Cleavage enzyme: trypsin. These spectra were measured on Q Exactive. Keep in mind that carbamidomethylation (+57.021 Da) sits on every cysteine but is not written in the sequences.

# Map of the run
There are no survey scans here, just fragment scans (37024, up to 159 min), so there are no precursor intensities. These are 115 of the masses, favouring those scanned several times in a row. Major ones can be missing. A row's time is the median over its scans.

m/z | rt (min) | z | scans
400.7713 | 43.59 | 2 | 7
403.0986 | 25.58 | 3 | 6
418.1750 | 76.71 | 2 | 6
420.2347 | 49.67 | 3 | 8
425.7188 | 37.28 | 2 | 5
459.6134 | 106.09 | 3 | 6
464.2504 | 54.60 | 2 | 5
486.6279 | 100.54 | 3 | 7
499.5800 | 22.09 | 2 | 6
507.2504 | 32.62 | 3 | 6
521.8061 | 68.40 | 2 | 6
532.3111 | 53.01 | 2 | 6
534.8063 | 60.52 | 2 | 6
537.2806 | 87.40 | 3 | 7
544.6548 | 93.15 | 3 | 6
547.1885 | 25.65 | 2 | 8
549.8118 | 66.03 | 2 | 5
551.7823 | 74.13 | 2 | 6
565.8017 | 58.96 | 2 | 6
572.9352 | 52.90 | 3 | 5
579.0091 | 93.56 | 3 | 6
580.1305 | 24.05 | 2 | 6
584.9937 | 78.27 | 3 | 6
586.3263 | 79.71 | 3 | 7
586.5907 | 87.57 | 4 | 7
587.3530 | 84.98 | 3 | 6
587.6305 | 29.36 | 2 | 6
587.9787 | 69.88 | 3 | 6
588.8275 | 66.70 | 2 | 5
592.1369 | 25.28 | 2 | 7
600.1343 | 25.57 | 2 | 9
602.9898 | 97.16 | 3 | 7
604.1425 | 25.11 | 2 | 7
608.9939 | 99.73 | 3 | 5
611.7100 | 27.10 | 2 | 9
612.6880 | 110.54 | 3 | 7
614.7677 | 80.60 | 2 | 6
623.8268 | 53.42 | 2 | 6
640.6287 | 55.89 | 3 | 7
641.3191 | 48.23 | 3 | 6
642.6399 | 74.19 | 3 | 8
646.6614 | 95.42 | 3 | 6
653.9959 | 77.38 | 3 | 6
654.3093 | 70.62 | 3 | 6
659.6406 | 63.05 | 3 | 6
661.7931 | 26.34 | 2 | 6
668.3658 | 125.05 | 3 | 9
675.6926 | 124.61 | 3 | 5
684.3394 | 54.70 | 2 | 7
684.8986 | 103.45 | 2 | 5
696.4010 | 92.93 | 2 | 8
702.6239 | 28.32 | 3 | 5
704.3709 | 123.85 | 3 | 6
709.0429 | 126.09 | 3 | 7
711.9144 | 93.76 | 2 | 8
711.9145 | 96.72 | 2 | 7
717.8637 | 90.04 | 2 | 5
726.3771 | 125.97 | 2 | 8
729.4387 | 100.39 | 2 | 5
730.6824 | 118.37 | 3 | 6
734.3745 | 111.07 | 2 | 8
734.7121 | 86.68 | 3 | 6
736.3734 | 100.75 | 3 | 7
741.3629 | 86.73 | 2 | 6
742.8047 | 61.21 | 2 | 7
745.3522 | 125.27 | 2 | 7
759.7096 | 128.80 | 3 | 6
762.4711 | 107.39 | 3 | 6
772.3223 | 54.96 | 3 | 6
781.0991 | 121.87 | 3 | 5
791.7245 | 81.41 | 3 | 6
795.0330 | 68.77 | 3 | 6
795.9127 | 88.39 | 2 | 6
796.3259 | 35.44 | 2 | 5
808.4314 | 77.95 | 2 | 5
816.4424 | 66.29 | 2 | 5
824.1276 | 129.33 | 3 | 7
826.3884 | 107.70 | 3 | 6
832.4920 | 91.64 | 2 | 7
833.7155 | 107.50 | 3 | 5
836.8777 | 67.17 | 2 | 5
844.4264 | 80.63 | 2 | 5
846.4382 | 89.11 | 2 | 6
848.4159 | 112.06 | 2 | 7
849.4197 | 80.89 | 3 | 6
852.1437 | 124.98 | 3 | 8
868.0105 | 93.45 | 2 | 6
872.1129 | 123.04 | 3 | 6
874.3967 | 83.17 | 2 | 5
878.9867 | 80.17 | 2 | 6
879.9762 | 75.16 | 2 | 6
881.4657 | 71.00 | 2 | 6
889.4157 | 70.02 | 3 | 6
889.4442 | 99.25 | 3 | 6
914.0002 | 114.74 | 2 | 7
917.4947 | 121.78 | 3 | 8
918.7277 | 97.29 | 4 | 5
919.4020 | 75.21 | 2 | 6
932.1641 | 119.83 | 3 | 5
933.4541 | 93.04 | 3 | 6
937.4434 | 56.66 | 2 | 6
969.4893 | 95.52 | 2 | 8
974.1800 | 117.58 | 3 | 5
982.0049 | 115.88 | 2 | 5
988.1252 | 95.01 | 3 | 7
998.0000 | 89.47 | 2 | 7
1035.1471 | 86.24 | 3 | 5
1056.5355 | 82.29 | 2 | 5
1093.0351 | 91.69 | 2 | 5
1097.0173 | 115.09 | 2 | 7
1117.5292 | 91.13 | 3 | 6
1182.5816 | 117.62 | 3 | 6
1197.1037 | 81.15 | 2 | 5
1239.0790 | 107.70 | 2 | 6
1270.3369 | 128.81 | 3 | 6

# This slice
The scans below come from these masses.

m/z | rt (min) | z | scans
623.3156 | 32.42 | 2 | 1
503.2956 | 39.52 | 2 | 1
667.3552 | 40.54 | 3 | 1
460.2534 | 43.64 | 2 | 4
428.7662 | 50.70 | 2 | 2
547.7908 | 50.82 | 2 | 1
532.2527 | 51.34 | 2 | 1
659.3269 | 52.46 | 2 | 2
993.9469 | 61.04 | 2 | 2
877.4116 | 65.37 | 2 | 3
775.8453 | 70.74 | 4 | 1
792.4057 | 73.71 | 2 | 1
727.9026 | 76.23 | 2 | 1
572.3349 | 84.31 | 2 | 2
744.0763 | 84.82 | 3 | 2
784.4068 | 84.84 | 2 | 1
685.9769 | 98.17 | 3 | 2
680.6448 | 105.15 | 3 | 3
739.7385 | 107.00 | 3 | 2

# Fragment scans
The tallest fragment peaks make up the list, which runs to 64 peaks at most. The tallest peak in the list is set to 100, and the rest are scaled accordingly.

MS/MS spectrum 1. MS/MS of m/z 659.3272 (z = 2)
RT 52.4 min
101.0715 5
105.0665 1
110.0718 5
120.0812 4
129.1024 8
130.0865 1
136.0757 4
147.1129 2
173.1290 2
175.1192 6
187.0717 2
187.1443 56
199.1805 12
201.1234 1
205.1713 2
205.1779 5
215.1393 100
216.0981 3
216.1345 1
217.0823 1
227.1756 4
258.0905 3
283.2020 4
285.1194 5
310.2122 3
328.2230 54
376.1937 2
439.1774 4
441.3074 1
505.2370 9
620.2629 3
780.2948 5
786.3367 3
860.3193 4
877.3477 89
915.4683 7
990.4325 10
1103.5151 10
Assigned peaks:
y1: 175.1192
a2: 187.1443
IL-CO internal: 199.1805
b2: 215.1393
IL internal: 227.1756
PC internal: 258.0905
b3-H2O: 310.2122
b3: 328.2230
y3: 376.1937
y7++: 439.1774
b4: 441.3074
y4: 505.2370
y5: 620.2629
y6: 780.2948
y7-NH3: 860.3193
y7: 877.3477
y8: 990.4325
y9: 1103.5151
Best match: TILIPCDENSR
Conf.: 0.99

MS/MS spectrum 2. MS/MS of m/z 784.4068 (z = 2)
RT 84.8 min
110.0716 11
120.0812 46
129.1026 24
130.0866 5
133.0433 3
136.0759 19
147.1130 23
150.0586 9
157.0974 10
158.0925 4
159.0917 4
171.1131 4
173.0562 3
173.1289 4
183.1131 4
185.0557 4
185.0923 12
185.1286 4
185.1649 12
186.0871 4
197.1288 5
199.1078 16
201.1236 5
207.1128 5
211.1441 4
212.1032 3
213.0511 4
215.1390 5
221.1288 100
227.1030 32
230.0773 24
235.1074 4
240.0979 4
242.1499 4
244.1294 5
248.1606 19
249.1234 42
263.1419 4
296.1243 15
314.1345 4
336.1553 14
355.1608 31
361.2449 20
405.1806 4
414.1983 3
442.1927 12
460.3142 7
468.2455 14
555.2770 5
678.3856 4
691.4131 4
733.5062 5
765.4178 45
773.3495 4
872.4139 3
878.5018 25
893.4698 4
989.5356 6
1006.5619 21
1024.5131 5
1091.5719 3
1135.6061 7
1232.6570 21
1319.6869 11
Assigned peaks:
immonium F: 120.0812
y1-H2O: 129.1026
y1-NH3: 130.0866
y1: 147.1130
SP-CO internal: 157.0974
IS-CO internal: 173.1289
IS-H2O internal: 183.1131
SP internal: 185.0923
LT-H2O internal: 197.1288
PE-CO internal: 199.1078
IS internal: 201.1236
FS-CO internal: 207.1128
LT internal: 215.1390
a2: 221.1288
PE internal: 227.1030
FS internal: 235.1074
QI internal: 242.1499
y2: 248.1606
b2: 249.1234
SPE-H2O internal: 296.1243
SPE internal: 314.1345
b3: 336.1553
PEQ internal: 355.1608
y3: 361.2449
SSMV internal: 405.1806
SPEQ internal: 442.1927
y4: 460.3142
PEQI internal: 468.2455
PEQIS internal: 555.2770
y6: 678.3856
y7: 765.4178
b8-H2O: 872.4139
y8: 878.5018
y9-NH3: 989.5356
y9: 1006.5619
y10: 1135.6061
y11: 1232.6570
y12: 1319.6869
Best match: TFSPEQISSMVLTK
Conf.: 0.99

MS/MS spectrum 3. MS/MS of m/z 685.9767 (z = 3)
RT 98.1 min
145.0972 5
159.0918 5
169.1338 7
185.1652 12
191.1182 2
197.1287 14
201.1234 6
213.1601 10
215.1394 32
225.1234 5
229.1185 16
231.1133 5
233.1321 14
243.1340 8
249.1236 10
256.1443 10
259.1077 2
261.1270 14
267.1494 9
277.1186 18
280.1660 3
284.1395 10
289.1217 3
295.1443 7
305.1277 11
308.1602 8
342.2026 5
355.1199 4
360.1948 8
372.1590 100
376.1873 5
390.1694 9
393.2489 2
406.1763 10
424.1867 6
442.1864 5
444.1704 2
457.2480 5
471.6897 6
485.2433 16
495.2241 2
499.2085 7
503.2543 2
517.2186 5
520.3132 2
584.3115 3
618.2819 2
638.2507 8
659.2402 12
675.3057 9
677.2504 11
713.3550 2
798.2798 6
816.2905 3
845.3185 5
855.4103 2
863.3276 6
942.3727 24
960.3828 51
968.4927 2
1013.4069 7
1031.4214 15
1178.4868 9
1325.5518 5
Assigned peaks:
immonium W: 159.0918
LV-CO internal: 185.1652
VE-CO internal: 201.1234
LV internal: 213.1601
a2: 215.1394
b2-H2O: 225.1234
VE internal: 229.1185
IM[Oxidation]-CO internal: 233.1321
b2: 243.1340
EF-CO internal: 249.1236
PW-CO internal: 256.1443
EF-H2O internal: 259.1077
IM[Oxidation] internal: 261.1270
FF-CO internal: 267.1494
EF internal: 277.1186
PW internal: 284.1395
FF internal: 295.1443
LVE internal: 342.2026
M[Oxidation]LV internal: 360.1948
b3-H2O: 372.1590
VEF internal: 376.1873
b3: 390.1694
EFF-H2O internal: 406.1763
EFF internal: 424.1867
y3-H2O: 442.1864
PWC internal: 444.1704
b4-H2O: 485.2433
EFFA internal: 495.2241
y4-H2O: 499.2085
b4: 503.2543
y4: 517.2186
b5-H2O: 584.3115
y5: 677.2504
b6-H2O: 713.3550
y6: 863.3276
y7: 960.3828
y8: 1031.4214
y9: 1178.4868
y10: 1325.5518
Best match: EIM[Oxidation]LVEFFAPWCGH[Oxidation]CK
Conf.: 0.70
Other contenders: something else (0.30)

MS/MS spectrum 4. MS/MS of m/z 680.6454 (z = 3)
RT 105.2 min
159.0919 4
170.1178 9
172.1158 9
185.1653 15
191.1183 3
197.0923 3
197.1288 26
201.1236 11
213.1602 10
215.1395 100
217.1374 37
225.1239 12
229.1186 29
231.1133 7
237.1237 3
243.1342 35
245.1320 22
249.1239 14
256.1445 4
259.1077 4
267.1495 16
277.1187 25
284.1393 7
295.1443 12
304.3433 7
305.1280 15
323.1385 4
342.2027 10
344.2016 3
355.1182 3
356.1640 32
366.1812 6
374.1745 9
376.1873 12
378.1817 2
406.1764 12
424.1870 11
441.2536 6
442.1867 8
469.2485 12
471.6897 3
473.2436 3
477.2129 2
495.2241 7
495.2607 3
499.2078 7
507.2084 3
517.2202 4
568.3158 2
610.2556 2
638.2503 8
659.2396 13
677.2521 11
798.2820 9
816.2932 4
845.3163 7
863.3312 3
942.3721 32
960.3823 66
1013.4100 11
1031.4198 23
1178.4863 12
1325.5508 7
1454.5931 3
Assigned peaks:
immonium W: 159.0919
LV-CO internal: 185.1653
VE-CO internal: 201.1236
LV internal: 213.1602
a2: 215.1395
IM-CO internal: 217.1374
b2-H2O: 225.1239
VE internal: 229.1186
b2: 243.1342
IM internal: 245.1320
EF-CO internal: 249.1239
PW-CO internal: 256.1445
EF-H2O internal: 259.1077
FF-CO internal: 267.1495
EF internal: 277.1187
PW internal: 284.1393
FF internal: 295.1443
LVE internal: 342.2027
MLV internal: 344.2016
b3-H2O: 356.1640
FFA internal: 366.1812
b3: 374.1745
VEF internal: 376.1873
EFF-H2O internal: 406.1764
EFF internal: 424.1870
y3-H2O: 442.1867
b4-H2O: 469.2485
MLVE internal: 473.2436
EFFA internal: 495.2241
y4-H2O: 499.2078
y4: 517.2202
b5-H2O: 568.3158
y5: 677.2521
y6: 863.3312
y7: 960.3823
y8: 1031.4198
y9: 1178.4863
y10: 1325.5508
y11: 1454.5931
Best match: EIMLVEFFAPWCGH[Oxidation]CK
Conf.: 0.65
Other contenders: something else (0.35)

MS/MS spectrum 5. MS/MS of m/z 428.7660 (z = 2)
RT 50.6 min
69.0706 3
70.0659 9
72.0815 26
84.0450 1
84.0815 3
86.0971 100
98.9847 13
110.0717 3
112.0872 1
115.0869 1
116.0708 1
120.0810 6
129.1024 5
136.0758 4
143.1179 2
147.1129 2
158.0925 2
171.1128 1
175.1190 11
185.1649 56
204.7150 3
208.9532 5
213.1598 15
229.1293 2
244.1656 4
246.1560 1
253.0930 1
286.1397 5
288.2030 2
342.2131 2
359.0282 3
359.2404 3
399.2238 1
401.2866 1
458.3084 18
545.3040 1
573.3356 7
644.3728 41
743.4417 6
Assigned peaks:
immonium V: 72.0815
immonium L/I: 86.0971
immonium R-NH3: 112.0872
VA-CO internal: 143.1179
y1-NH3: 158.0925
VA internal: 171.1128
y1: 175.1190
a2: 185.1649
b2: 213.1598
y2-NH3: 229.1293
y2: 246.1560
VAD internal: 286.1397
y3-NH3: 342.2131
y3: 359.2404
b4: 399.2238
y4: 458.3084
y5: 573.3356
y6: 644.3728
y7: 743.4417
Best match: IVADVLAR
Conf.: 0.99

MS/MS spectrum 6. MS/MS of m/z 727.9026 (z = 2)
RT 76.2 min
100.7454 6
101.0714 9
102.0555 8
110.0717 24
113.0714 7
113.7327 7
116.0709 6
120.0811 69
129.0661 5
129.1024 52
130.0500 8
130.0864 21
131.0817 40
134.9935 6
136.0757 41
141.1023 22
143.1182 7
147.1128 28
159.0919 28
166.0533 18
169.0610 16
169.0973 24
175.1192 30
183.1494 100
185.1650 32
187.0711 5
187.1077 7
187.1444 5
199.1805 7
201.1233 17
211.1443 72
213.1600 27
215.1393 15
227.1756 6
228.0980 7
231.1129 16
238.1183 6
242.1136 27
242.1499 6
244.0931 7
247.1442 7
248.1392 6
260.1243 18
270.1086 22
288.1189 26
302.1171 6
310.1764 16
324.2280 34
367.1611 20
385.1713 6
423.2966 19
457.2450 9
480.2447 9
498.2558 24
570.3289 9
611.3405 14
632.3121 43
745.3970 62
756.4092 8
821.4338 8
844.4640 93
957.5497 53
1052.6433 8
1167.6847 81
Assigned peaks:
immonium Q: 101.0714
a1: 102.0555
b1: 130.0500
b2-H2O: 169.0610
y1: 175.1192
b2: 187.0711
a3: 260.1243
b3-H2O: 270.1086
b3: 288.1189
PLI internal: 324.2280
b4-H2O: 367.1611
b4: 385.1713
PLIV internal: 423.2966
b5-H2O: 480.2447
b5: 498.2558
b6: 611.3405
y5: 632.3121
y6: 745.3970
y7: 844.4640
y8: 957.5497
y10: 1167.6847
Best match: [Acetyl]-SGTPLIVLNQNTR
Conf.: 0.99

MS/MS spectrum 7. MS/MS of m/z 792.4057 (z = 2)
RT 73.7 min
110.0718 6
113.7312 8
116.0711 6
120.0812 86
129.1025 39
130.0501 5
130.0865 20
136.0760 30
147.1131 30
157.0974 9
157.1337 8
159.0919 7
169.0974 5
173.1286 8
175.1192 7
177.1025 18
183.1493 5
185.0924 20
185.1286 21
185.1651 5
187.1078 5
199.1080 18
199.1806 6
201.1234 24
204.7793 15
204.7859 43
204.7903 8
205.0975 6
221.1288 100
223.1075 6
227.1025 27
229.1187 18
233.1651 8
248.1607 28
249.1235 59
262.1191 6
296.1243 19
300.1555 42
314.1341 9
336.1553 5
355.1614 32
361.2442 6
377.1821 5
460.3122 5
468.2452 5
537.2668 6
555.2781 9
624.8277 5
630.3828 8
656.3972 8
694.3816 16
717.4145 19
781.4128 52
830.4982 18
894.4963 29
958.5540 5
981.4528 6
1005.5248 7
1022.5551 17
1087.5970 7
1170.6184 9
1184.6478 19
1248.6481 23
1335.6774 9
Relative to scan 2, the neutral mass is about 16.00 Da heavier. Recurring here: that scan's b2, b3, y1, y2, y3 and y4. Shifted by that mass: scan 2's y6 to 694.3816, y7 to 781.4128, y8 to 894.4963, y9 to 1022.5551, y11 to 1248.6481.
Assigned peaks:
immonium F: 120.0812
y1-H2O: 129.1025
y1-NH3: 130.0865
y1: 147.1131
SP-CO internal: 157.0974
IS-CO internal: 173.1286
SP internal: 185.0924
PE-CO internal: 199.1080
IS internal: 201.1234
a2: 221.1288
PE internal: 227.1025
y2: 248.1607
b2: 249.1235
SPE-H2O internal: 296.1243
SPE internal: 314.1341
b3: 336.1553
PEQ internal: 355.1614
y3: 361.2442
y4: 460.3122
PEQI internal: 468.2452
PEQIS internal: 555.2781
y11++: 624.8277
y6-CH4SO: 630.3828
y6: 694.3816
y7-CH4SO: 717.4145
y7: 781.4128
y8-CH4SO: 830.4982
y8: 894.4963
y9-CH4SO: 958.5540
y9-NH3: 1005.5248
y9: 1022.5551
y10-CH4SO: 1087.5970
y11-CH4SO: 1184.6478
y11: 1248.6481
y12: 1335.6774
Best match: TFSPEQISSM[Oxidation]VLTK
Conf.: 0.99

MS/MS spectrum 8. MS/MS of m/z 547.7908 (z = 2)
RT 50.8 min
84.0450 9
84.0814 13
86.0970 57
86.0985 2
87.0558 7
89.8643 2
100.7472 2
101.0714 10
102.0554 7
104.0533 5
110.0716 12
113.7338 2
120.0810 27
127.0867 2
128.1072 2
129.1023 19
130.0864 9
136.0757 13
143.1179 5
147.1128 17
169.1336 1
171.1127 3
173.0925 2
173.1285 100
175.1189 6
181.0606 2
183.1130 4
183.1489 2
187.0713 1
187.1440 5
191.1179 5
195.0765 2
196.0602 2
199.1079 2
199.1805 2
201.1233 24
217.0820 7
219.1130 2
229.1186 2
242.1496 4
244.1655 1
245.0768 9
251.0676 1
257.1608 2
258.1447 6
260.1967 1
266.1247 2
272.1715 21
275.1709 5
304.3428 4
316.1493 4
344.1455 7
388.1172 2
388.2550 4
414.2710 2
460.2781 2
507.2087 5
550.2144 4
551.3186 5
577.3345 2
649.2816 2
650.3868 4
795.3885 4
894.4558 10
Assigned peaks:
immonium E-H2O: 84.0450
immonium K-NH3: 84.0814
immonium L/I: 86.0970
immonium Q: 101.0714
immonium E: 102.0554
y1-H2O: 129.1023
y1-NH3: 130.0864
immonium Y: 136.0757
y1: 147.1128
a2: 173.1285
b2-H2O: 183.1130
b2: 201.1233
DE-CO internal: 217.0820
LD internal: 229.1186
IQ internal: 242.1496
DE internal: 245.0768
y2-H2O: 257.1608
y2-NH3: 258.1447
y2: 275.1709
b3: 316.1493
DEV internal: 344.1455
y3: 388.2550
DEVY internal: 507.2087
y4: 551.3186
y5: 650.3868
y7: 894.4558
Best match: SLDEVYIQK
Conf.: 0.99

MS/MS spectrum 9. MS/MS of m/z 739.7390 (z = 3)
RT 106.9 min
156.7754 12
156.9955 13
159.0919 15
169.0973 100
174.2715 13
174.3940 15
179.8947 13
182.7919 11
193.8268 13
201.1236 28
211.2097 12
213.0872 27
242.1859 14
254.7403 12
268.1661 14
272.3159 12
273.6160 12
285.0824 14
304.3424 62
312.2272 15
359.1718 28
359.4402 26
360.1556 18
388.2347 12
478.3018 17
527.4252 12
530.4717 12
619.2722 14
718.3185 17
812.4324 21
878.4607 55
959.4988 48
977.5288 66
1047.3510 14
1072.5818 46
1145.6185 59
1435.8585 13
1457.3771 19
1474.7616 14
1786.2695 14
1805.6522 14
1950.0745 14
Assigned peaks:
b2: 242.1859
PAV internal: 268.1661
PFN internal: 359.1718
PDF internal: 360.1556
y4: 478.3018
PFNPDF internal: 718.3185
b7: 812.4324
y8: 878.4607
b8: 959.4988
y9: 977.5288
b9: 1072.5818
y11: 1145.6185
Best match: LKPFNPDFIPAVGDIDAFLK
Conf.: 0.90

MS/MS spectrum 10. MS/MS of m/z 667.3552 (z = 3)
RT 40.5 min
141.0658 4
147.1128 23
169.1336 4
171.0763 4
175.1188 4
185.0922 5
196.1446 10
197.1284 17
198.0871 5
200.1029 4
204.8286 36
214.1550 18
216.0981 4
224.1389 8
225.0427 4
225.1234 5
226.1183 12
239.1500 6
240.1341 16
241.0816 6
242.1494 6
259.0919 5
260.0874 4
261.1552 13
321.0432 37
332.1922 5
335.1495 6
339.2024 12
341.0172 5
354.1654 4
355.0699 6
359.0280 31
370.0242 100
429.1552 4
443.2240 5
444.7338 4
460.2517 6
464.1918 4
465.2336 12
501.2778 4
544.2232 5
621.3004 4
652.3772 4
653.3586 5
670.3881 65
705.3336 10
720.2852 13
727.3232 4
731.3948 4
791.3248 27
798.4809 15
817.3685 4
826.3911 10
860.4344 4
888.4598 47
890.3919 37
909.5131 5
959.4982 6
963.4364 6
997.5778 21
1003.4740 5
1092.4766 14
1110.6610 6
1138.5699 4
Assigned peaks:
y1: 147.1128
y2: 261.1552
y3: 332.1922
PLQ internal: 339.2024
y4-NH3: 443.2240
y4: 460.2517
y6-NH3: 653.3586
y6: 670.3881
b6: 720.2852
b7-CH4SO: 727.3232
b7: 791.3248
y7: 798.4809
b8-CH4SO: 826.3911
b8: 890.3919
y8-NH3: 909.5131
y9: 997.5778
b9: 1003.4740
y10: 1110.6610
b11-CH4SO: 1138.5699
Best match: KAM[Oxidation]DEEAVIAQKPLQANK
Conf.: 0.99

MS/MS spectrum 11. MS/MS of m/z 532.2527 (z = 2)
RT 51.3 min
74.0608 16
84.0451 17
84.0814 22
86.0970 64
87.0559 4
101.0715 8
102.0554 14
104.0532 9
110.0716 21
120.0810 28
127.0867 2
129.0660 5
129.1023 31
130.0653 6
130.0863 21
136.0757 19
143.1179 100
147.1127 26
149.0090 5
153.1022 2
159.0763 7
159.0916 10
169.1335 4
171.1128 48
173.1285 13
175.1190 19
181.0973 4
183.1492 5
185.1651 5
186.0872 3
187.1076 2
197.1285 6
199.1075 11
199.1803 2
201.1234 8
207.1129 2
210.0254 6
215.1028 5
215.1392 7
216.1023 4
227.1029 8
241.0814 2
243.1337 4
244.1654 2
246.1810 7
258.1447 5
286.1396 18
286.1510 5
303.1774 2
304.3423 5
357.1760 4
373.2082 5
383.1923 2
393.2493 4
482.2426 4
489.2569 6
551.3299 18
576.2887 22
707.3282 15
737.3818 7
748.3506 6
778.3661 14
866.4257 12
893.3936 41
Assigned peaks:
immonium Q-NH3: 84.0451
immonium Q: 101.0715
immonium M: 104.0532
a2: 143.1179
b2-H2O: 153.1022
immonium W: 159.0916
b2: 171.1128
y1: 175.1190
a3: 258.1447
b3: 286.1396
y2-NH3: 286.1510
y2: 303.1774
b4: 357.1760
y3: 489.2569
y4: 576.2887
y5: 707.3282
y6: 778.3661
y7: 893.3936
Best match: AVDAMSWQR
Conf.: 0.99

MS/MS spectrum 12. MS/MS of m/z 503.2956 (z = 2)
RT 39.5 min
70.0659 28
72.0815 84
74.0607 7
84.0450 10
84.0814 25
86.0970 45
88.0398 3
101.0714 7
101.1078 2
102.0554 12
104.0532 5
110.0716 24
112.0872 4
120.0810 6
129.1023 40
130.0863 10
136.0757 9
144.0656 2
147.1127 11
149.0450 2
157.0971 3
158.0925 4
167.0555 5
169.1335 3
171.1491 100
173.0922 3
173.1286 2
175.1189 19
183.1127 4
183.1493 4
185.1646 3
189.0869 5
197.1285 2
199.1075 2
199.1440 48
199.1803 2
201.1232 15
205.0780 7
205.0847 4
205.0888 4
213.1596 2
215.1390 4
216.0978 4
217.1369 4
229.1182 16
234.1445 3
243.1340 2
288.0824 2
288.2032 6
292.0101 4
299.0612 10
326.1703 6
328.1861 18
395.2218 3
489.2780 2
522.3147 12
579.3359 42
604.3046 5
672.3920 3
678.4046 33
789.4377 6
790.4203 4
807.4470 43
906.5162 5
Assigned peaks:
immonium P: 70.0659
immonium V: 72.0815
immonium E-H2O: 84.0450
immonium L/I: 86.0970
immonium E: 102.0554
immonium H: 110.0716
immonium R-NH3: 112.0872
VG-CO internal: 129.1023
VG internal: 157.0971
y1-NH3: 158.0925
a2: 171.1491
y1: 175.1189
b2: 199.1440
VE-CO internal: 201.1232
VE internal: 229.1182
y2: 288.2032
b3: 328.1861
y7-H2O++: 395.2218
y4: 522.3147
y5: 579.3359
y6: 678.4046
y7-H2O: 789.4377
y7-NH3: 790.4203
y7: 807.4470
y8: 906.5162
Best match: VVEVGPHLR
Conf.: 0.99

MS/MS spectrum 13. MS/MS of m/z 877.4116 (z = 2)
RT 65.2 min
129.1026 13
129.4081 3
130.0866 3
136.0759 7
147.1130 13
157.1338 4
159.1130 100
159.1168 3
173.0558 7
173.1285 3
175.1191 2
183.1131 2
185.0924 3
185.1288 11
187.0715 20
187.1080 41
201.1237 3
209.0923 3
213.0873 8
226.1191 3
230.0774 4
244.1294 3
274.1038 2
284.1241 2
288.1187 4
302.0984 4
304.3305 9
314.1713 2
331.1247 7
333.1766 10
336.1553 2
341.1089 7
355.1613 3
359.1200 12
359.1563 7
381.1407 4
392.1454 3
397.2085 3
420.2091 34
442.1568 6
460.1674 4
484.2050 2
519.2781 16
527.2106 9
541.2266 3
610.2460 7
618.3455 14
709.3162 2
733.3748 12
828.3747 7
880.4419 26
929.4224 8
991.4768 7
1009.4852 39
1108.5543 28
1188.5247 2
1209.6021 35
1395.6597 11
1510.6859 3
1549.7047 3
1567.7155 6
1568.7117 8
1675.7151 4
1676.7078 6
Assigned peaks:
y1-H2O: 129.1026
y1-NH3: 130.0866
y1: 147.1130
a2: 159.1130
GD internal: 173.0558
TV-CO internal: 173.1285
TV-H2O internal: 183.1131
GE internal: 187.0715
b2: 187.1080
TV internal: 201.1237
b3-H2O: 226.1191
GDG internal: 230.0774
b3: 244.1294
SGE internal: 274.1038
GET internal: 288.1187
DGE internal: 302.0984
DVV internal: 314.1713
y3: 333.1766
GDGE internal: 359.1200
b4: 359.1563
EFD internal: 392.1454
y4: 420.2091
y5: 519.2781
b6-H2O: 527.2106
y6: 618.3455
y7: 733.3748
y8: 880.4419
y9-H2O: 991.4768
y9: 1009.4852
y10: 1108.5543
y11: 1209.6021
y13: 1395.6597
y14: 1510.6859
y15-H2O: 1549.7047
y15: 1567.7155
y15 isotope: 1568.7117
Best match: SVGDGETVEFDVVSGEK
Conf.: 0.99

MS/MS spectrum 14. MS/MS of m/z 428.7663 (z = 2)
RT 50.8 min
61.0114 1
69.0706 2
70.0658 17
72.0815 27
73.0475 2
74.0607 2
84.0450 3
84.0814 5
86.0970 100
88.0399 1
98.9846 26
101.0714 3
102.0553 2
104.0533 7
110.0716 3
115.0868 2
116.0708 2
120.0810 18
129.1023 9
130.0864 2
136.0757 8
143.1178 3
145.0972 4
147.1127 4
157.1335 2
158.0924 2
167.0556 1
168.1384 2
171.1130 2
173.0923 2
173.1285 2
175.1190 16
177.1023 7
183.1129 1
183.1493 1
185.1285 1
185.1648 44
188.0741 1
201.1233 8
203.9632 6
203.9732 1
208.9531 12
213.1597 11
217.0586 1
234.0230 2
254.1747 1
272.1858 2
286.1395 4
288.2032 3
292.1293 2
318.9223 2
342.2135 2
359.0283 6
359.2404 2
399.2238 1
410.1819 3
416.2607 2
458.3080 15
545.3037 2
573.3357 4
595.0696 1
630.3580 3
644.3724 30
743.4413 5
Same precursor as scan 5 and at about the same time. Recurring here: scan 5's b2, b4, y1, y3, y4, y5, y6 and y7.
Assigned peaks:
immonium V: 72.0815
immonium L/I: 86.0970
immonium D: 88.0399
VA-CO internal: 143.1178
LA-CO internal: 157.1335
y1-NH3: 158.0924
VA internal: 171.1130
y1: 175.1190
LA internal: 185.1285
a2: 185.1648
b2: 213.1597
VAD internal: 286.1395
y3-NH3: 342.2135
y3: 359.2404
b4: 399.2238
y4: 458.3080
y5: 573.3357
y6: 644.3724
y7: 743.4413
Best match: IVADVLAR
Conf.: 0.90

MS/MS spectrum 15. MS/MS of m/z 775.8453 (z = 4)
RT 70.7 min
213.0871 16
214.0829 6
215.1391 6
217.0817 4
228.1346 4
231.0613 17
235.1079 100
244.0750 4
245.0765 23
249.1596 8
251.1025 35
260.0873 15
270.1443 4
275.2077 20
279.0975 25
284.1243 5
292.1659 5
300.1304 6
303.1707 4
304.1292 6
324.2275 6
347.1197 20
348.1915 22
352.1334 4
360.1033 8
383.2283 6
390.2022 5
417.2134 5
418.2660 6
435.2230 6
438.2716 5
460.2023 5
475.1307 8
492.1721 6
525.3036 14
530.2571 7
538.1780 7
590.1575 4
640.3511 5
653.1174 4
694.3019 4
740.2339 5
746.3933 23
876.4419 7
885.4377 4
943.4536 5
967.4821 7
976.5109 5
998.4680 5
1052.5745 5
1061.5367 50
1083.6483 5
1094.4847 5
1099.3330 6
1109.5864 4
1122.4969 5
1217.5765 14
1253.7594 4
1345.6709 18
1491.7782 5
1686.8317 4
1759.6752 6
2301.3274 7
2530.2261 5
Assigned peaks:
b2: 235.1079
SGD internal: 260.0873
y2: 275.2077
SSGD internal: 347.1197
b3: 348.1915
DDE internal: 360.1033
b4-H2O: 417.2134
b4: 435.2230
y3: 438.2716
DDED internal: 475.1307
y4: 525.3036
y10++: 640.3511
b7: 694.3019
y12++: 746.3933
y14-H2O++: 876.4419
y14++: 885.4377
y16-H2O++: 998.4680
y8: 1052.5745
y18++: 1122.4969
y12: 1491.7782
Best match: SFISSGDYDDEDDYPDLNERLESYKK
Conf.: 0.90

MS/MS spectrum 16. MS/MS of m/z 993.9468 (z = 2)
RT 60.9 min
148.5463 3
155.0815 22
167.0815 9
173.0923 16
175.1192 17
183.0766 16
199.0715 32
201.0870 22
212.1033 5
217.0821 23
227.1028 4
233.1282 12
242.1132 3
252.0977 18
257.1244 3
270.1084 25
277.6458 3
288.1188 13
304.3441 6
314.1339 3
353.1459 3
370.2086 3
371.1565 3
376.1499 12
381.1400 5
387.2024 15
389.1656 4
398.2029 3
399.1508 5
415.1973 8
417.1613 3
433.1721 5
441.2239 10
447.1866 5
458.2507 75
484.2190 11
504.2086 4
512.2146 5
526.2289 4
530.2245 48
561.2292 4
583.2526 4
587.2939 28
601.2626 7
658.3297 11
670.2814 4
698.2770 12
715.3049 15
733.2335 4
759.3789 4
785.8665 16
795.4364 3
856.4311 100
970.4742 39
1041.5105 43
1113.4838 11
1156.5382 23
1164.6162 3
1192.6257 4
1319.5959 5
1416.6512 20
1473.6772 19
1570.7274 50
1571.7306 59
Assigned peaks:
PG internal: 155.0815
a2: 173.0923
y1: 175.1192
b2-H2O: 183.0766
SE-H2O internal: 199.0715
b2: 201.0870
NP internal: 212.1033
SE internal: 217.0821
EP internal: 227.1028
b3-H2O: 270.1084
b3: 288.1188
SEP internal: 314.1339
SEPG internal: 371.1565
PYD internal: 376.1499
a4: 389.1656
b4-H2O: 399.1508
PGPY internal: 415.1973
b4: 417.1613
GPYD internal: 433.1721
y3-NH3: 441.2239
PYDA internal: 447.1866
y3: 458.2507
AEPW internal: 484.2190
PGPYD internal: 530.2245
PYDAN internal: 561.2292
y4: 587.2939
PGPYDA internal: 601.2626
y5: 658.3297
y6: 759.3789
y14++: 785.8665
y7: 856.4311
y8: 970.4742
y9: 1041.5105
y10: 1156.5382
y11: 1319.5959
y12: 1416.6512
y13: 1473.6772
y14: 1570.7274
y14 isotope: 1571.7306
Best match: EASEPGPYDANPTAEPWR
Conf.: 0.99

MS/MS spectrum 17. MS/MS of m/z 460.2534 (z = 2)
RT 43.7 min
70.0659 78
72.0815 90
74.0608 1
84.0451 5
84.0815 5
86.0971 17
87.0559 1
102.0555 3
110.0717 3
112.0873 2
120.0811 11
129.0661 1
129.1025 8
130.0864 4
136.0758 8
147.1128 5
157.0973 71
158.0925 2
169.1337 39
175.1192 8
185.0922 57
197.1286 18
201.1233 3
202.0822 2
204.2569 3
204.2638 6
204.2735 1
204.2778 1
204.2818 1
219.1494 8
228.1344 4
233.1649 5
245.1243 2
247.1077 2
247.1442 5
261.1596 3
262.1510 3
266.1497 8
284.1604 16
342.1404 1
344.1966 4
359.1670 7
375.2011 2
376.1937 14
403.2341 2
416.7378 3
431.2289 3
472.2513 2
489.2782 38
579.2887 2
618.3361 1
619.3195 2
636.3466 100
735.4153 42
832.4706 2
Assigned peaks:
immonium P: 70.0659
immonium V: 72.0815
immonium L/I: 86.0971
immonium N: 87.0559
immonium R-NH3: 112.0873
immonium F: 120.0811
a2: 157.0973
y1-NH3: 158.0925
PV-CO internal: 169.1337
y1: 175.1192
b2: 185.0922
PV internal: 197.1286
NS internal: 202.0822
VF-CO internal: 219.1494
IN internal: 228.1344
FI-CO internal: 233.1649
y2-NH3: 245.1243
VF internal: 247.1442
FI internal: 261.1596
y2: 262.1510
b3-H2O: 266.1497
b3: 284.1604
PVF internal: 344.1966
y3-NH3: 359.1670
FIN internal: 375.2011
y3: 376.1937
a4: 403.2341
y7++: 416.7378
b4: 431.2289
y4-NH3: 472.2513
y4: 489.2782
y5-H2O: 618.3361
y5-NH3: 619.3195
y5: 636.3466
y6: 735.4153
y7: 832.4706
Best match: SPVFINSR
Conf.: 0.99

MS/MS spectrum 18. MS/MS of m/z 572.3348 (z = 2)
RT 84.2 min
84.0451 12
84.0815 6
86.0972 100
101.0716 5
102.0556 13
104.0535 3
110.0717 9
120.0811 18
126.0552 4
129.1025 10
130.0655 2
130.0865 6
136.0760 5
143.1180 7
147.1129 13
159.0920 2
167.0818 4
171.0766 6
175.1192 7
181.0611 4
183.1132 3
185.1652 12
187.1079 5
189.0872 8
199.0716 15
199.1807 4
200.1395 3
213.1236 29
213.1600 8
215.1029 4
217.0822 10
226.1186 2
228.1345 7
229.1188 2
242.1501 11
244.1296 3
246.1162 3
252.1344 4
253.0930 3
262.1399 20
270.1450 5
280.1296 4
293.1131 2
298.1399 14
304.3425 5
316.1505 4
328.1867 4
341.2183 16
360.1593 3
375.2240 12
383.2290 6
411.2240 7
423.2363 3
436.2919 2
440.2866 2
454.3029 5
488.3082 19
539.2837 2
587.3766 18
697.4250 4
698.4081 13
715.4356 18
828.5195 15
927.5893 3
Assigned peaks:
immonium E-H2O: 84.0451
immonium K-NH3: 84.0815
immonium L/I: 86.0972
immonium Q: 101.0716
a1: 102.0556
y1-H2O: 129.1025
y1-NH3: 130.0865
y1: 147.1129
VI-CO internal: 185.1652
SV internal: 187.1079
a2: 189.0872
b2-H2O: 199.0716
QV-CO internal: 200.1395
VI internal: 213.1600
b2: 217.0822
QV internal: 228.1345
ID internal: 229.1188
IQ internal: 242.1501
y2-H2O: 244.1296
y2: 262.1399
b3-H2O: 298.1399
b3: 316.1505
VIQ internal: 341.2183
y3: 375.2240
b4-H2O: 411.2240
VIQV internal: 440.2866
IQVL internal: 454.3029
y4: 488.3082
b5-H2O: 539.2837
y5: 587.3766
y6-H2O: 697.4250
y6-NH3: 698.4081
y6: 715.4356
y7: 828.5195
y8: 927.5893
Best match: ESVIQVLIDK
Conf.: 0.99

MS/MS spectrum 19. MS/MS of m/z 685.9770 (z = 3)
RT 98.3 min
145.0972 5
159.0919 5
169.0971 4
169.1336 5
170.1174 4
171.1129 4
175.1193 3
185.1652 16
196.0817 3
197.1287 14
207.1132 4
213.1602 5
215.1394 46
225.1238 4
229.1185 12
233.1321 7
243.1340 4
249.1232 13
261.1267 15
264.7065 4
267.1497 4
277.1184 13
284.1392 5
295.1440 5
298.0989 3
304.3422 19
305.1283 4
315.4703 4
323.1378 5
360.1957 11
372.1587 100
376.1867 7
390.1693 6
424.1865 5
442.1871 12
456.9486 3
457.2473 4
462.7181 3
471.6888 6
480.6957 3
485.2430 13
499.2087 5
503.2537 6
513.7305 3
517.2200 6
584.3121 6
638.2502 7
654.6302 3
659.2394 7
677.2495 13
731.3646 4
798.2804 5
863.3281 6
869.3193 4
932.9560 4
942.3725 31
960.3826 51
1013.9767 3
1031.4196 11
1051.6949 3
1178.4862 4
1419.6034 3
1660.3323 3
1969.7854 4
Assigned peaks: no assignments
Best match: unassigned

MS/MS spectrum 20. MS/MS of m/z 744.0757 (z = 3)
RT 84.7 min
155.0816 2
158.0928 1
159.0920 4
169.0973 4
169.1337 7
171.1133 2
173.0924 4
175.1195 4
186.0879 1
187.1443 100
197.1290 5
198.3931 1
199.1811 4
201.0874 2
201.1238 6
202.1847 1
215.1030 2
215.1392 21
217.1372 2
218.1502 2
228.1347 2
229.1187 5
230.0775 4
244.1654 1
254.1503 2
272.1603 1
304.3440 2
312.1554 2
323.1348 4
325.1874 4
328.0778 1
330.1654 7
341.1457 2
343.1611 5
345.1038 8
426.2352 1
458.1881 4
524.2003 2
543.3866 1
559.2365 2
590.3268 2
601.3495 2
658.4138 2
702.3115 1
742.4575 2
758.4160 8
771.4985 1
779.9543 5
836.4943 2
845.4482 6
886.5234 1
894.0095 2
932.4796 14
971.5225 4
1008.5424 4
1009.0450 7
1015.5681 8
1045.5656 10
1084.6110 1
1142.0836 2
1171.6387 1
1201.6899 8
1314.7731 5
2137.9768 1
Assigned peaks: no assignments
Best match: no confident match

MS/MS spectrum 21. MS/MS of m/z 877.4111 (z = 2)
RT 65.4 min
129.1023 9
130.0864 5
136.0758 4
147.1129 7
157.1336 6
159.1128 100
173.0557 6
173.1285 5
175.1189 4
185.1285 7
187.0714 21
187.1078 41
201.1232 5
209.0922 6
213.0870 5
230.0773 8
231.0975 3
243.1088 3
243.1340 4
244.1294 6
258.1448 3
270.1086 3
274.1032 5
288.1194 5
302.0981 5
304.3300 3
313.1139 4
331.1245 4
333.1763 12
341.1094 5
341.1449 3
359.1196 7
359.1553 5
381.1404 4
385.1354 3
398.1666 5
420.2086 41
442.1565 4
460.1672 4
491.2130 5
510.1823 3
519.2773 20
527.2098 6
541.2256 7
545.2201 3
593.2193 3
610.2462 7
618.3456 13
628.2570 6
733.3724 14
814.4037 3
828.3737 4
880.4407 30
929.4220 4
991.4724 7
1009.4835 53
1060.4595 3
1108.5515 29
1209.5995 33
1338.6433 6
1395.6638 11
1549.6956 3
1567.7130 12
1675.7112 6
The same precursor as scan 13 and at about the same time. Shared peaks include scan 13's y6, y7, y8, y9, y10, y11, y13 and y15.
Assigned peaks:
y1-H2O: 129.1023
y1-NH3: 130.0864
y1: 147.1129
a2: 159.1128
GD internal: 173.0557
TV-CO internal: 173.1285
GE internal: 187.0714
b2: 187.1078
TV internal: 201.1232
ET-H2O internal: 213.0870
GDG internal: 230.0773
ET internal: 231.0975
b3: 244.1294
y2-H2O: 258.1448
GET-H2O internal: 270.1086
SGE internal: 274.1032
GET internal: 288.1194
DGE internal: 302.0981
y3: 333.1763
b4-H2O: 341.1449
GDGE internal: 359.1196
b4: 359.1553
b5-H2O: 398.1666
y4: 420.2086
VEFD internal: 491.2130
y5: 519.2773
b6-H2O: 527.2098
b6: 545.2201
y6: 618.3456
b7-H2O: 628.2570
y7: 733.3724
y8: 880.4407
y9-H2O: 991.4724
y9: 1009.4835
y10: 1108.5515
y11: 1209.5995
y12: 1338.6433
y13: 1395.6638
y15-H2O: 1549.6956
y15: 1567.7130
Best match: SVGDGETVEFDVVSGEK
Conf.: 0.99

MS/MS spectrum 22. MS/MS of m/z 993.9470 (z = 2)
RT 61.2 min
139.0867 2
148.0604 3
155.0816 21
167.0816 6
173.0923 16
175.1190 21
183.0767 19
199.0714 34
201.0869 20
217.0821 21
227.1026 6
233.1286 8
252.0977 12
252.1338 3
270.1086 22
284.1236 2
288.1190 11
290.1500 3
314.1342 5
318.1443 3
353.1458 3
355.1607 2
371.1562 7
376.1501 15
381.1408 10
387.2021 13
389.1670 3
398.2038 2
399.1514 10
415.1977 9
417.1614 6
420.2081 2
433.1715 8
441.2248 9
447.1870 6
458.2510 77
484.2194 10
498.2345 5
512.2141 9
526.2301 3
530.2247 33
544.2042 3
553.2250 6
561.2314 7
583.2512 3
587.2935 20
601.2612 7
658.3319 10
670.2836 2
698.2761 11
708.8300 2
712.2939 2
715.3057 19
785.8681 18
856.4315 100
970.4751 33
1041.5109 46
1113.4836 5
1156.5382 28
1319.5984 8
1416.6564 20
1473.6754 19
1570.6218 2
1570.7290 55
The same precursor as scan 16 and at about the same time. The peaks in common include that scan's y8, y9, y10, y11, y12, y13, y14 and y14++.
Assigned peaks:
PG internal: 155.0816
a2: 173.0923
y1: 175.1190
b2-H2O: 183.0767
SE-H2O internal: 199.0714
b2: 201.0869
SE internal: 217.0821
EP internal: 227.1026
PGP internal: 252.1338
b3-H2O: 270.1086
EPG internal: 284.1236
b3: 288.1190
SEP internal: 314.1342
GPY internal: 318.1443
SEPG internal: 371.1562
PYD internal: 376.1501
a4: 389.1670
b4-H2O: 399.1514
PGPY internal: 415.1977
b4: 417.1614
GPYD internal: 433.1715
y3-NH3: 441.2248
PYDA internal: 447.1870
y3: 458.2510
AEPW internal: 484.2194
PGPYD internal: 530.2247
b6-H2O: 553.2250
PYDAN internal: 561.2314
y4: 587.2935
PGPYDA internal: 601.2612
y5: 658.3319
y12++: 708.8300
y14++: 785.8681
y7: 856.4315
y8: 970.4751
y9: 1041.5109
y10: 1156.5382
y11: 1319.5984
y12: 1416.6564
y13: 1473.6754
y14: 1570.7290
Best match: EASEPGPYDANPTAEPWR
Conf.: 0.99

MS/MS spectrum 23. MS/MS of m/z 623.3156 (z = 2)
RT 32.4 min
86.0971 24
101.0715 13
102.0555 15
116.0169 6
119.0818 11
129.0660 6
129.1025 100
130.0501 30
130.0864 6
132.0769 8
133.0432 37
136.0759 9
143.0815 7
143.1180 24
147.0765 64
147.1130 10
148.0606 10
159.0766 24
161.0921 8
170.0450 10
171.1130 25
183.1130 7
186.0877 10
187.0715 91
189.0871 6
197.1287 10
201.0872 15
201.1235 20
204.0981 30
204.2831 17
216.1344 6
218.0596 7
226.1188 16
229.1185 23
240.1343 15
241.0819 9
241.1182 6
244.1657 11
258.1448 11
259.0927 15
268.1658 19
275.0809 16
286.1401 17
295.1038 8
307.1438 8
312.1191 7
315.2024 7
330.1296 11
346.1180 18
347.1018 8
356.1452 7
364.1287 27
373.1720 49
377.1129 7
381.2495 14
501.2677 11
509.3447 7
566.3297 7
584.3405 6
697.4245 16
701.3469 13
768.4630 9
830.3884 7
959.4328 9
Assigned peaks:
immonium L/I: 86.0971
immonium Q: 101.0715
y1-H2O: 129.0660
y1-NH3: 130.0501
immonium C(cam): 133.0432
y1: 147.0765
a2: 161.0921
y2-H2O: 186.0877
y2-NH3: 187.0715
b2: 189.0871
y2: 204.0981
PVA internal: 268.1658
y3-H2O: 346.1180
y3-NH3: 347.1018
y3: 364.1287
PVAI internal: 381.2495
b6-H2O: 566.3297
b6: 584.3405
b7: 697.4245
b8: 768.4630
Best match: TSKPVAIANCGQ
Conf.: 0.99

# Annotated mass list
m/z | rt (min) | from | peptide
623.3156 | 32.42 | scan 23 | TSKPVAIANCGQ
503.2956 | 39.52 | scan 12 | VVEVGPHLR
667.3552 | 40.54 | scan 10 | KAM[Oxidation]DEEAVIAQKPLQANK
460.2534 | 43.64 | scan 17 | SPVFINSR
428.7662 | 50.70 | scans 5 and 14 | IVADVLAR
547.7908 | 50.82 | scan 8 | SLDEVYIQK
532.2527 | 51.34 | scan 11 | AVDAMSWQR
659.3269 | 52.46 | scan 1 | TILIPCDENSR
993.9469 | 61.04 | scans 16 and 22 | EASEPGPYDANPTAEPWR
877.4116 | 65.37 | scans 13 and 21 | SVGDGETVEFDVVSGEK
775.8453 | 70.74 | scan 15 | SFISSGDYDDEDDYPDLNERLESYKK
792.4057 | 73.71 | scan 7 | TFSPEQISSM[Oxidation]VLTK
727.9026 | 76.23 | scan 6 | [Acetyl]-SGTPLIVLNQNTR
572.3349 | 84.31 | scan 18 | ESVIQVLIDK
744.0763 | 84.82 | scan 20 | unassigned
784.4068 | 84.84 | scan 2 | TFSPEQISSMVLTK
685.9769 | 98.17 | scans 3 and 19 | EIM[Oxidation]LVEFFAPWCGH[Oxidation]CK (uncertain)
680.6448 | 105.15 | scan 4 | EIMLVEFFAPWCGH[Oxidation]CK (uncertain)
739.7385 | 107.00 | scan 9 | LKPFNPDFIPAVGDIDAFLK